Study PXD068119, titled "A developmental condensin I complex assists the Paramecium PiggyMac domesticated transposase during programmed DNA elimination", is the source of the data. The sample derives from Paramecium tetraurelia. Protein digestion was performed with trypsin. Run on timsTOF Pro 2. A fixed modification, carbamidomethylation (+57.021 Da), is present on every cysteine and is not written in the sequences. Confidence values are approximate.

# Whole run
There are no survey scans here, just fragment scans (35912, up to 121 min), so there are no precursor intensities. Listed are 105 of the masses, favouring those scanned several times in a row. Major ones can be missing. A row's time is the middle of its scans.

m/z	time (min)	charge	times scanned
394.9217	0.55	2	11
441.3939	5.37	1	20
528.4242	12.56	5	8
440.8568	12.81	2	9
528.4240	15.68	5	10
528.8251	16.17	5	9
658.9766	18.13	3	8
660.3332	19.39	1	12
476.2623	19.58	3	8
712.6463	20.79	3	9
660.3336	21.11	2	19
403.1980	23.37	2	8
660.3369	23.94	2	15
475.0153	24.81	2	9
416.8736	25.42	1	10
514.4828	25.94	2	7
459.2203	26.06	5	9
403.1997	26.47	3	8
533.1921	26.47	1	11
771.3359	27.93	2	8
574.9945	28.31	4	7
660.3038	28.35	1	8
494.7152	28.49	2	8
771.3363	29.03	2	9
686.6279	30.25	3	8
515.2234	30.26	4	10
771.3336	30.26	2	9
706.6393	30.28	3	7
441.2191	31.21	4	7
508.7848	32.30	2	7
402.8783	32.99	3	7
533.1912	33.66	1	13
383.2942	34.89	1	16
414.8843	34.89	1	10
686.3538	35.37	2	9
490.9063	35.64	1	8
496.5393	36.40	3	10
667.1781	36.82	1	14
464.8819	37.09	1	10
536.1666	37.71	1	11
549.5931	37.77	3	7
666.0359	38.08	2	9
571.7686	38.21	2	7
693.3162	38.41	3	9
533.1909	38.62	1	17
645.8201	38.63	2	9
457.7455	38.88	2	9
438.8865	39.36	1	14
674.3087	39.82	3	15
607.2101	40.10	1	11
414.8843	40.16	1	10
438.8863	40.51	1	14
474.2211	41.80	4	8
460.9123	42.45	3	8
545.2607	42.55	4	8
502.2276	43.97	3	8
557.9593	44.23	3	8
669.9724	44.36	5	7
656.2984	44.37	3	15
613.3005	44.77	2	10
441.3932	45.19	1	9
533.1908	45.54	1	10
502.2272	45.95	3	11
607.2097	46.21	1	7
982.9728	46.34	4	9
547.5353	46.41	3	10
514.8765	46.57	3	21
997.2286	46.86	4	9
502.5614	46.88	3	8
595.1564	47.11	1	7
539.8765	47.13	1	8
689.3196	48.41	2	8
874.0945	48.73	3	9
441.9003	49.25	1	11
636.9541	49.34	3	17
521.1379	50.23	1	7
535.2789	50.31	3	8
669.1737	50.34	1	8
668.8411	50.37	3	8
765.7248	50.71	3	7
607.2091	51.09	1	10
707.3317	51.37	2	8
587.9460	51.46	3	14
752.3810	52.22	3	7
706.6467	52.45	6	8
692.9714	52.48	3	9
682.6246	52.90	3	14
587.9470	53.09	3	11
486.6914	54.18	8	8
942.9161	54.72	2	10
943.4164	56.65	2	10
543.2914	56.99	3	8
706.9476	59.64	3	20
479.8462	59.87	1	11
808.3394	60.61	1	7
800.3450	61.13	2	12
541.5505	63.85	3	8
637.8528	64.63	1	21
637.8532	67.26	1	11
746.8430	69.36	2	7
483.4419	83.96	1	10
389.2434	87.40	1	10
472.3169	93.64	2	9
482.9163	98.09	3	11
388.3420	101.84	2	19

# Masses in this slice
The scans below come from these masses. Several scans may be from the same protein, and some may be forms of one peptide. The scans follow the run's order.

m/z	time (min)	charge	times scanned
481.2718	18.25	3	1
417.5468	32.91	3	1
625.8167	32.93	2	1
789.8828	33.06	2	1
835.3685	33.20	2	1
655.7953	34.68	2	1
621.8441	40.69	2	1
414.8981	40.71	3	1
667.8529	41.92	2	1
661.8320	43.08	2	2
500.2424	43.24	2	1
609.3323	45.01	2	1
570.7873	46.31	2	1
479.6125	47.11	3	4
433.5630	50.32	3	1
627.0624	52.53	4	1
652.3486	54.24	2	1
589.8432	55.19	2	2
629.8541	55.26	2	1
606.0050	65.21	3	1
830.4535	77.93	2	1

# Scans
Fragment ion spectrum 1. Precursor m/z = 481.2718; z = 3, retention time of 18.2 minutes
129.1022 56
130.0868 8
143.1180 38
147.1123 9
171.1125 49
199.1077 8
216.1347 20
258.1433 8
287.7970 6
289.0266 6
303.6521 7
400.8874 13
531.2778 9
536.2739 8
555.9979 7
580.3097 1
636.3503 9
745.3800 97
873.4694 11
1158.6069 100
Marked peaks: {"147.1123": "y1", "745.3800": "y7", "873.4694": "y8", "531.2778": "y10 2+", "1158.6069": "y11", "636.3503": "y12 2+", "171.1125": "b2", "129.1022": "y1-H2O", "130.0868": "y1-NH3", "258.1433": "y2-NH3", "143.1180": "a2", "199.1077": "int PT", "216.1347": "int SK"}
Peptide call: GIIPTSKPQGSTQK [high, 90%]

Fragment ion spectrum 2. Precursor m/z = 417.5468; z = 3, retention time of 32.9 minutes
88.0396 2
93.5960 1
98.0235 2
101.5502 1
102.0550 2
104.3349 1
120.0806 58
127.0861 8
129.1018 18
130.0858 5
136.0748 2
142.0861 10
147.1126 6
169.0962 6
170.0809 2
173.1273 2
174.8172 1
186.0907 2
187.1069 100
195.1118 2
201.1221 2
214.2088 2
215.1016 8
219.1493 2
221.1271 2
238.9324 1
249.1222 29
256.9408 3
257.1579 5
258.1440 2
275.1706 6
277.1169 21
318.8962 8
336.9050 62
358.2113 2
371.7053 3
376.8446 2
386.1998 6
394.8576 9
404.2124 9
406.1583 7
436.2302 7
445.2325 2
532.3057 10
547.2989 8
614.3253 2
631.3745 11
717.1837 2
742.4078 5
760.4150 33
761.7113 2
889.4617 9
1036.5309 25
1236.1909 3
Marked peaks: {"147.1126": "y1", "275.1706": "y2", "404.2124": "y3", "532.3057": "y4", "631.3745": "y5", "760.4150": "y6", "889.4617": "y7", "445.2325": "y7 2+", "1036.5309": "y8", "215.1016": "b2", "129.1018": "y1-H2O", "130.0858": "y1-NH3", "257.1579": "y2-H2O", "258.1440": "y2-NH3", "386.1998": "y3-H2O", "742.4078": "y6-H2O", "371.7053": "y6-H2O 2+", "436.2302": "y7-H2O 2+", "88.0396": "a1", "187.1069": "a2", "249.1222": "int FE-CO", "277.1169": "int FE", "406.1583": "int FEE", "102.0550": "immonium E", "120.0806": "immonium F"}
Peptide call: DVFEEVKEQK [very high, 99%]

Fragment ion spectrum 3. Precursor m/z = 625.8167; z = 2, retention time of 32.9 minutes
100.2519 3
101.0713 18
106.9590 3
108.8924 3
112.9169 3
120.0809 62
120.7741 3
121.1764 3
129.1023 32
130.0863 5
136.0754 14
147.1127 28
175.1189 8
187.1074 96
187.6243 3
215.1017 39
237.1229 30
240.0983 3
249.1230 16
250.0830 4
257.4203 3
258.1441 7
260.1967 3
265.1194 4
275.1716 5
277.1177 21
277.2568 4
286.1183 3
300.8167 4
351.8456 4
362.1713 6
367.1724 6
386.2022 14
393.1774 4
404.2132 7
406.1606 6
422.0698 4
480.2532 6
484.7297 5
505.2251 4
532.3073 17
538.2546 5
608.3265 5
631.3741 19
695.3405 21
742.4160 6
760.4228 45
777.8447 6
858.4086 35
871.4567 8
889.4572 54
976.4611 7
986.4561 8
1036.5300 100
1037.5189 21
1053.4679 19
The same neutral mass as scan 2, in a different charge state and at about the same time. Recurring here: that scan's y1, y2, y3, y4, y5, y6, y7 and y8.
Marked peaks: {"147.1127": "y1", "275.1716": "y2", "404.2132": "y3", "532.3073": "y4", "631.3741": "y5", "760.4228": "y6", "889.4572": "y7", "1036.5300": "y8", "215.1017": "b2", "362.1713": "b3", "976.4611": "b8", "129.1023": "y1-H2O", "130.0863": "y1-NH3", "258.1441": "y2-NH3", "386.2022": "y3-H2O", "742.4160": "y6-H2O", "871.4567": "y7-H2O", "187.1074": "a2", "249.1230": "int FE-CO", "277.1177": "int FE", "406.1606": "int FEE", "505.2251": "int VFEE", "101.0713": "immonium Q", "120.0809": "immonium F"}
Peptide call: DVFEEVKEQK [very high, 99%]

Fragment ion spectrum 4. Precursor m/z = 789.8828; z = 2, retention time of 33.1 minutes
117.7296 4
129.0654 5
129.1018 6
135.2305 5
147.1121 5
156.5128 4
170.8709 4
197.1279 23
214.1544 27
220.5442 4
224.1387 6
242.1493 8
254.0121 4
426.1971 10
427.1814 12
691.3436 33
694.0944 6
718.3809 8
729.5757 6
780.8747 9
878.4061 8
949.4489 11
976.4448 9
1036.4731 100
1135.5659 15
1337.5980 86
Marked peaks: {"718.3809": "y6", "878.4061": "y7", "949.4489": "y8", "1036.4731": "y9", "1135.5659": "y10", "1337.5980": "y12", "242.1493": "b2", "224.1387": "b2-H2O", "426.1971": "b4-H2O", "427.1814": "b4-NH3", "214.1544": "a2", "780.8747": "precursor-H2O 2+"}
Peptide call: QISDVSACNLQTSR [high, 90%]

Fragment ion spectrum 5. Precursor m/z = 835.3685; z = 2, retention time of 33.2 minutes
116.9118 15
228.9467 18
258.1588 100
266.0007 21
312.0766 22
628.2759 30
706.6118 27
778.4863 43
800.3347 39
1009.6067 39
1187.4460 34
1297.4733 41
Marked peaks: {"628.2759": "y5", "800.3347": "y7", "258.1588": "a2"}
Peptide call: WVPTSANNGDGYCTK [low, 60%]

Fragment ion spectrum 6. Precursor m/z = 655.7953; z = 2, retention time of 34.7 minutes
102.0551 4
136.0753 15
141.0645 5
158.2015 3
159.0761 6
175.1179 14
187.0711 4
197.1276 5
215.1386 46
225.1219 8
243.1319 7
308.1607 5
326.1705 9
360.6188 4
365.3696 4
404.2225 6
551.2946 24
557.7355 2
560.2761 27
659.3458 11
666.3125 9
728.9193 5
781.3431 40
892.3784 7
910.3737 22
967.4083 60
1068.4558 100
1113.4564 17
Marked peaks: {"175.1179": "y1", "404.2225": "y3", "551.2946": "y4", "666.3125": "y5", "781.3431": "y6", "910.3737": "y7", "967.4083": "y8", "1068.4558": "y9", "243.1319": "b2", "892.3784": "y7-H2O", "225.1219": "b2-H2O", "326.1705": "b3-H2O", "102.0551": "a1", "215.1386": "a2", "141.0645": "int TG-H2O", "159.0761": "int TG", "187.0711": "int GE"}
Peptide call: ELTGEDDFTQR [very high, 99%]

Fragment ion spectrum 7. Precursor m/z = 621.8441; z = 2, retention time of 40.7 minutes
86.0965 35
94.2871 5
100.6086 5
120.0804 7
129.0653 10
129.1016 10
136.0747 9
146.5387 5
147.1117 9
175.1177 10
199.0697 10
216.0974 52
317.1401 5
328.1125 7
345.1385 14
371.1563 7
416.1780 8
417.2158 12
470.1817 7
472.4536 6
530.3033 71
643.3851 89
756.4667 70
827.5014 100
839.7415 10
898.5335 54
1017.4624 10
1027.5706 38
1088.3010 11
Marked peaks: {"175.1177": "y1", "417.2158": "y3", "530.3033": "y4", "643.3851": "y5", "756.4667": "y6", "827.5014": "y7", "898.5335": "y8", "1027.5706": "y9", "216.0974": "b2", "345.1385": "b3", "416.1780": "b4", "199.0697": "b2-NH3", "328.1125": "b3-NH3", "470.1817": "b5-NH3", "317.1401": "a3", "86.0965": "immonium L/I"}
Peptide call: TNEAALIIQNR [very high, 99%]

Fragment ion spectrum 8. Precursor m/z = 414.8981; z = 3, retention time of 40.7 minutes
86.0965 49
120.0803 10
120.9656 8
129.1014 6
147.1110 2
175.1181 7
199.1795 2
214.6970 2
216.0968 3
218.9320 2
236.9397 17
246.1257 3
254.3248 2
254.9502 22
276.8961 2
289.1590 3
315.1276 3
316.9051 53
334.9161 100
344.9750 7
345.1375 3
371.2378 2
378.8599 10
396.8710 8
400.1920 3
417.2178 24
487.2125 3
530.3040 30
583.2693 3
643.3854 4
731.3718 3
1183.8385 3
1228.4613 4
Same neutral mass as scan 7, in a different charge state and at about the same time. The peaks in common include scan 7's b2, b3, y1, y3, y4 and y5.
Marked peaks: {"175.1181": "y1", "289.1590": "y2", "417.2178": "y3", "530.3040": "y4", "643.3854": "y5", "216.0968": "b2", "345.1375": "b3", "487.2125": "b5", "400.1920": "y3-NH3", "583.2693": "b6-NH3", "315.1276": "int NEA", "86.0965": "immonium L/I"}
Peptide call: TNEAALIIQNR [very high, 99%]

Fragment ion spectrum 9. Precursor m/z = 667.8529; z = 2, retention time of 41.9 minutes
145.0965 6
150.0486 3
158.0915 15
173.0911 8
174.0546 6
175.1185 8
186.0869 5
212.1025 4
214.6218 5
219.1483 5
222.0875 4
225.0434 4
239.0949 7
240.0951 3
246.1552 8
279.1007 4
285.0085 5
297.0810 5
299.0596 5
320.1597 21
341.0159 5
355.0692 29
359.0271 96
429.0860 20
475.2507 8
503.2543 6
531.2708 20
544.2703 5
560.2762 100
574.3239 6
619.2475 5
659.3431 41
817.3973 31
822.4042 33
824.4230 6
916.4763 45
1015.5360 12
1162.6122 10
Marked peaks: {"475.2507": "y4", "574.3239": "y5", "817.3973": "y7", "916.4763": "y8", "1015.5360": "y9", "1162.6122": "y10", "173.0911": "b2", "320.1597": "b3", "145.0965": "a2", "659.3431": "precursor-NH3 2+"}
Peptide call: TAFVVNEVAQEK [very high, 99%]

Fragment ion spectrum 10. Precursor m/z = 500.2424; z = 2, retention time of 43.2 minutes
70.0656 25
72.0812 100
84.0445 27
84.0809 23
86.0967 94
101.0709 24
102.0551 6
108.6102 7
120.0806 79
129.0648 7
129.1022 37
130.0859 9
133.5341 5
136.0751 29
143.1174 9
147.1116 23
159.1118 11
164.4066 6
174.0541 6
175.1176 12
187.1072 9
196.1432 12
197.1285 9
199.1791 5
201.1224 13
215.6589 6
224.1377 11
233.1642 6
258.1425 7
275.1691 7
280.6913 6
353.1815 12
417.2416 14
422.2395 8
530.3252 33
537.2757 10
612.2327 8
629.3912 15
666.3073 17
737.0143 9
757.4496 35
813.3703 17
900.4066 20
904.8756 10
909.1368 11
Marked peaks: {"147.1116": "y1", "275.1691": "y2", "422.2395": "y3", "537.2757": "y4", "666.3073": "y5", "813.3703": "y6", "900.4066": "y7", "187.1072": "b2", "129.1022": "y1-H2O", "130.0859": "y1-NH3", "258.1425": "y2-NH3", "159.1118": "a2", "72.0812": "immonium V", "84.0445": "immonium E-H2O", "84.0809": "immonium K-NH3", "101.0709": "immonium Q", "102.0551": "immonium E", "120.0806": "immonium F"}
Peptide call: VSFEDFQK [very high, 99%]

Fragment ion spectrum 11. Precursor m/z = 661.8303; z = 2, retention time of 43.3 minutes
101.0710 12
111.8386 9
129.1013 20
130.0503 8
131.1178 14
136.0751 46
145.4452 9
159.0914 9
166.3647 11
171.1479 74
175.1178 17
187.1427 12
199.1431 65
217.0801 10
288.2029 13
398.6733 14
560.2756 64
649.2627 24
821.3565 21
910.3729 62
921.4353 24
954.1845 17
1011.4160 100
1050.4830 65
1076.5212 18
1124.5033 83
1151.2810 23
Marked peaks: {"175.1178": "y1", "649.2627": "y5", "398.6733": "y6 2+", "910.3729": "y7", "1011.4160": "y8", "1124.5033": "y9", "199.1431": "b2", "171.1479": "a2"}
Peptide call: VVLTNFACENR [very high, 99%]

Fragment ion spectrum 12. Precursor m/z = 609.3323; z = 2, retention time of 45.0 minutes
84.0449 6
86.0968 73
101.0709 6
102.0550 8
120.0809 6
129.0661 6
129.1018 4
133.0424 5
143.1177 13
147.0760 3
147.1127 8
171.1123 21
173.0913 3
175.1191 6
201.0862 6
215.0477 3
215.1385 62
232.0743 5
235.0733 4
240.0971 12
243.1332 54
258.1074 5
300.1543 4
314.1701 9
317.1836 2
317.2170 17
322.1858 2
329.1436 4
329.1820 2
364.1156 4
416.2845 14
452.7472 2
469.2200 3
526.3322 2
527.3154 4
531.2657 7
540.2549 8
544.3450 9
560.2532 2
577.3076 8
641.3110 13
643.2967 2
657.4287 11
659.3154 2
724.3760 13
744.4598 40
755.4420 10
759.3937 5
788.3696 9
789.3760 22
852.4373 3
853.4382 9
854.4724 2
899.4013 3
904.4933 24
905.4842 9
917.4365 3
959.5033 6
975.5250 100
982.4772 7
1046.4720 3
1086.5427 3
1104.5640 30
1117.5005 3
Marked peaks: {"147.1127": "y1", "317.2170": "y3", "416.2845": "y4", "544.3450": "y5", "657.4287": "y6", "744.4598": "y7", "904.4933": "y8", "452.7472": "y8 2+", "975.5250": "y9", "1104.5640": "y10", "243.1332": "b2", "314.1701": "b3", "129.1018": "y1-H2O", "527.3154": "y5-NH3", "215.1385": "a2", "143.1177": "int GL-CO", "171.1123": "int GL", "173.0913": "int EA-CO", "201.0862": "int EA", "232.0743": "int AC", "329.1820": "int SLQ", "84.0449": "immonium E-H2O", "86.0968": "immonium L/I", "101.0709": "immonium Q", "102.0550": "immonium E", "133.0424": "immonium C(cam)"}
Peptide call: IEACSLQVGLK [very high, 99%]

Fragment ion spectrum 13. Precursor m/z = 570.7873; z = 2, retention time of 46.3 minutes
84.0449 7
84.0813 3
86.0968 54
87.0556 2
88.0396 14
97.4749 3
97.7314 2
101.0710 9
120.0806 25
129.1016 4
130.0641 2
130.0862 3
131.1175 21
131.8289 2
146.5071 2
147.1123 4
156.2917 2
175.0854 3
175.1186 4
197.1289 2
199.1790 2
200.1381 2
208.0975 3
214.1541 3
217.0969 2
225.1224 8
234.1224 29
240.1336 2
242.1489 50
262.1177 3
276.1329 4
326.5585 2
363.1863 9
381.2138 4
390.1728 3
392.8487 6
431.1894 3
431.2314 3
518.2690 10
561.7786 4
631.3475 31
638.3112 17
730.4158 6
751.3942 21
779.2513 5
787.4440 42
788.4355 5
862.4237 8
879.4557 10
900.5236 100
Marked peaks: {"147.1123": "y1", "363.1863": "y3", "638.3112": "y5", "751.3942": "y6", "879.4557": "y7", "262.1177": "b2", "390.1728": "b3", "129.1016": "y1-H2O", "130.0862": "y1-NH3", "862.4237": "y7-NH3", "87.0556": "a1", "234.1224": "a2", "561.7786": "precursor-H2O 2+", "84.0449": "immonium E-H2O", "84.0813": "immonium K-NH3", "86.0968": "immonium L/I", "101.0710": "immonium Q", "120.0806": "immonium F"}
Peptide call: NFQIFQSEK [very high, 98%]

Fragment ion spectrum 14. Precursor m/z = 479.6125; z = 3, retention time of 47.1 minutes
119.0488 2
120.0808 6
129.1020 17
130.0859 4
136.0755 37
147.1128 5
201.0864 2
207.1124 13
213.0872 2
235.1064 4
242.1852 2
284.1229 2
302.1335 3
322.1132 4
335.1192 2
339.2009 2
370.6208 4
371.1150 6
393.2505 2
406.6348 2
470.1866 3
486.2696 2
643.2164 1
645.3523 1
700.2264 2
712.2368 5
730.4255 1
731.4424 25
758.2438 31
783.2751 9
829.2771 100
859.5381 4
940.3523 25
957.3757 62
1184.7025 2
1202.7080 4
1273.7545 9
Marked peaks: {"147.1128": "y1", "393.2505": "y3", "731.4424": "y6", "859.5381": "y7", "1202.7080": "y10", "1273.7545": "y11", "235.1064": "b2", "129.1020": "y1-H2O", "130.0859": "y1-NH3", "1184.7025": "y10-H2O", "207.1124": "a2", "284.1229": "int AET-H2O", "302.1335": "int AET", "339.2009": "int PIQ", "486.2696": "int PIQF", "120.0808": "immonium F", "136.0755": "immonium Y"}
Peptide call: YAETLKPIQFVK [high, 90%]

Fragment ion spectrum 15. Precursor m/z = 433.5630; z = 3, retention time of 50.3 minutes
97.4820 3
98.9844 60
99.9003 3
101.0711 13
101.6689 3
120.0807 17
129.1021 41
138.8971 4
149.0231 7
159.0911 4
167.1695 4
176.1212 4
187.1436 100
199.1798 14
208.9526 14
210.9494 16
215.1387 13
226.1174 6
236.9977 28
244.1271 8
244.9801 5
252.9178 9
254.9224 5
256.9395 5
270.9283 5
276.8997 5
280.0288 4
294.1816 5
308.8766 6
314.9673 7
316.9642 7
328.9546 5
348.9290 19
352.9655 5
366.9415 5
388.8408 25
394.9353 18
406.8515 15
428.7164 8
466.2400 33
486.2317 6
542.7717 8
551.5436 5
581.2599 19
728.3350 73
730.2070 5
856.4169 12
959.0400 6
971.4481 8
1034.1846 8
Marked peaks: {"466.2400": "y4", "581.2599": "y5", "728.3350": "y6", "856.4169": "y7", "428.7164": "y7 2+", "971.4481": "y8", "486.2317": "y8 2+", "542.7717": "y9 2+", "215.1387": "b2", "187.1436": "a2", "244.1271": "int DK", "120.0807": "immonium F"}
Peptide call: TIIDKFDGFSR [very high, 99%]

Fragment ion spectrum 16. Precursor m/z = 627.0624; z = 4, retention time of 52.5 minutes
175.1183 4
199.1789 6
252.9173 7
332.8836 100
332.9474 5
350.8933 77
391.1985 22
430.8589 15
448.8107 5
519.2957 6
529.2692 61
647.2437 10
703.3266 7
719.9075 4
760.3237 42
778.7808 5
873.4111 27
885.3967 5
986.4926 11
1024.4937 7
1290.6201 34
Marked peaks: {"391.1985": "y3", "519.2957": "y4", "1290.6201": "y11", "703.3266": "y12 2+", "647.2437": "b5", "760.3237": "b6", "873.4111": "b7", "986.4926": "b8"}
Peptide call: KNDCELILIDPSDETEIKPM[+15.9949]K via the M+1 peak [high, 90%]

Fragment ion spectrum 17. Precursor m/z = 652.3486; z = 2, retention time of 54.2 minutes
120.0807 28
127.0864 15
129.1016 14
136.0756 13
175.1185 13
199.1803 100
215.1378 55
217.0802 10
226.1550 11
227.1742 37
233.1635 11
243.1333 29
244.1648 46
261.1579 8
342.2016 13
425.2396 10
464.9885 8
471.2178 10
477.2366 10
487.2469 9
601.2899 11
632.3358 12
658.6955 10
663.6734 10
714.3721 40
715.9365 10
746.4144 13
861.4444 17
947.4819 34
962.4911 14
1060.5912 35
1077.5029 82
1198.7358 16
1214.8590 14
Marked peaks: {"244.1648": "y2", "487.2469": "y4", "601.2899": "y5", "714.3721": "y6", "861.4444": "y7", "962.4911": "y8", "1077.5029": "y9", "227.1742": "b2", "342.2016": "b3", "129.1016": "y1-H2O", "226.1550": "y2-H2O", "425.2396": "b4-H2O", "199.1803": "a2", "217.0802": "int DT", "233.1635": "int FI-CO", "261.1579": "int FI", "471.2178": "int INQD", "120.0807": "immonium F"}
Peptide call: LLDTFINQDPK [very high, 99%]

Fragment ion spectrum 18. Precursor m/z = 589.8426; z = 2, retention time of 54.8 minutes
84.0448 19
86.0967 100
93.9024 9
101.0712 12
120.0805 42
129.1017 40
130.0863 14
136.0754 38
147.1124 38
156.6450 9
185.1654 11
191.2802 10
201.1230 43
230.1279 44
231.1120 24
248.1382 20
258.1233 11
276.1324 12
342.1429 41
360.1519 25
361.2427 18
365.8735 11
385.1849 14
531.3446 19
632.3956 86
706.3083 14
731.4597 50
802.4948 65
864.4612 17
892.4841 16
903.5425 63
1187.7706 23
Marked peaks: {"147.1124": "y1", "361.2427": "y3", "531.3446": "y5", "632.3956": "y6", "731.4597": "y7", "802.4948": "y8", "903.5425": "y9", "276.1324": "b2", "129.1017": "y1-H2O", "130.0863": "y1-NH3", "258.1233": "b2-H2O", "360.1519": "b3-NH3", "101.0712": "a1", "248.1382": "a2", "201.1230": "int VT", "84.0448": "immonium Q-NH3", "86.0967": "immonium L/I", "120.0805": "immonium F"}
Peptide call: QFTAVTGLTLK [very high, 99%]

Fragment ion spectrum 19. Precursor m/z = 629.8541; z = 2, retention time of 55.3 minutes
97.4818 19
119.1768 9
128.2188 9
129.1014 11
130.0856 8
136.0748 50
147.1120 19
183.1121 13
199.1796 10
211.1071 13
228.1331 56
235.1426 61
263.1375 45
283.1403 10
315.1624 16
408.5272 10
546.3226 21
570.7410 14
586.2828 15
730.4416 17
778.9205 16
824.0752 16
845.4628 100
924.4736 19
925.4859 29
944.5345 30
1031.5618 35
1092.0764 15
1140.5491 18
Marked peaks: {"147.1120": "y1", "546.3226": "y5", "730.4416": "y7", "845.4628": "y8", "944.5345": "y9", "1031.5618": "y10", "228.1331": "b2", "315.1624": "b3", "129.1014": "y1-H2O", "130.0856": "y1-NH3", "211.1071": "b2-NH3"}
Peptide call: LNSVDALSQALK [very high, 99%]

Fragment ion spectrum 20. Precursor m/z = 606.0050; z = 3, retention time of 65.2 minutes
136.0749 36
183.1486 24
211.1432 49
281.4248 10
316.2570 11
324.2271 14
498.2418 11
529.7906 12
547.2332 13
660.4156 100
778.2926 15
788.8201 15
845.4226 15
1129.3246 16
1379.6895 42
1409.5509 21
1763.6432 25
Marked peaks: {"660.4156": "y5", "1379.6895": "y11", "211.1432": "b2", "324.2271": "b3", "183.1486": "a2", "136.0749": "immonium Y"}
Peptide call: LPIIPTDENYPIFKR [high, 90%]

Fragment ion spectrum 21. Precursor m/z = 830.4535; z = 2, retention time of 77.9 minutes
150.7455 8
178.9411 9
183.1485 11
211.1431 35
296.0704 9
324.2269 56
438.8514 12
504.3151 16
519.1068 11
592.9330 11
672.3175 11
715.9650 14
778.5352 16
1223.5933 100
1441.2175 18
Against scan 20, the neutral mass is about 156.10 Da lighter. Shared peaks include scan 20's b2 and b3. Shifted by that mass: scan 20's y5 to 504.3151 (y4 here), y11 to 1223.5933 (y10 here).
Marked peaks: {"504.3151": "y4", "1223.5933": "y10", "211.1431": "b2", "324.2269": "b3", "183.1485": "a2"}
Peptide call: LPIIPTDENYPIFK [high, 90%]

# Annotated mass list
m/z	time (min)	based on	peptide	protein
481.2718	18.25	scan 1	GIIPTSKPQGSTQK	Uncharacterized protein (A0D525)
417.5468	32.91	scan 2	DVFEEVKEQK	Uncharacterized protein (A0D525)
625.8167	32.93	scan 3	DVFEEVKEQK	Uncharacterized protein (A0D525)
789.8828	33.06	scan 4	QISDVSACNLQTSR	mag7
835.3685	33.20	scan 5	WVPTSANNGDGYCTK (uncertain)	mag7, if the peptide is right
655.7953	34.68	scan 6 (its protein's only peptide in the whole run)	ELTGEDDFTQR	Uncharacterized protein (A0DBK8) (rests on one peptide)
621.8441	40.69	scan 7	TNEAALIIQNR	Uncharacterized protein (A0E1T7)
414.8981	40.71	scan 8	TNEAALIIQNR	Uncharacterized protein (A0E1T7)
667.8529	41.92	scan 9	TAFVVNEVAQEK	a variant or close relative of Uncharacterized protein (A0ECB7)
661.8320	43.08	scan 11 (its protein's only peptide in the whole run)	VVLTNFACENR	Peptidase S59 domain-containing protein (A0E2G0) (rests on one peptide)
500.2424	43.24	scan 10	VSFEDFQK	Uncharacterized protein (A0DE56)
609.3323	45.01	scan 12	IEACSLQVGLK	Nuclear migration protein nudC (A0BQ53)
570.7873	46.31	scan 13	NFQIFQSEK	Nuclear migration protein nudC (A0BQ53)
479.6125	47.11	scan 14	YAETLKPIQFVK	Nucleoporin (A0DZS5)
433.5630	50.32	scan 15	TIIDKFDGFSR	Uncharacterized protein (A0E1T7)
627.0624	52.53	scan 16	KNDCELILIDPSDETEIKPM[+15.9949]K via the M+1 peak	Uncharacterized protein (A0D525)
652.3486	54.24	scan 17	LLDTFINQDPK	Peptidase C1A papain C-terminal domain-containing protein (A0DCA5)
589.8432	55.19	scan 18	QFTAVTGLTLK	Nucleoporin (A0DZS5)
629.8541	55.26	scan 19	LNSVDALSQALK	Peptidase C1A papain C-terminal domain-containing protein (A0DCA5)
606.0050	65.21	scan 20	LPIIPTDENYPIFKR	Uncharacterized protein (A0D525)
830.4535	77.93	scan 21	LPIIPTDENYPIFK	Uncharacterized protein (A0D525)

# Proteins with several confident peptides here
- Scans 1, 2, 3, 16, 20 and 21: 5 peptides of Uncharacterized protein (GSPATT00013589001, A0D525). These scans cover residues 5-25, 101-115, 308-317 and 356-369 of its 472 residues.
- Scans 7, 8 and 15: 2 peptides of Uncharacterized protein (GSPATT00022425001, A0E1T7). These scans cover residues 37-47 and 52-62 of its 156 residues.
- Scans 12 and 13: 2 peptides of Nuclear migration protein nudC (GSPATT00005421001, A0BQ53). These scans cover residues 56-64 and 211-221 of its 348 residues.
- Scans 14 and 18: 2 peptides of Nucleoporin (GSPATT00021710001, A0DZS5). These scans cover residues 2057-2067 and 2363-2374 of its 2418 residues.
- Scans 17 and 19: 2 peptides of Peptidase C1A papain C-terminal domain-containing protein (GSPATT00015550001, A0DCA5). These scans cover residues 58-68 and 513-524 of its 603 residues.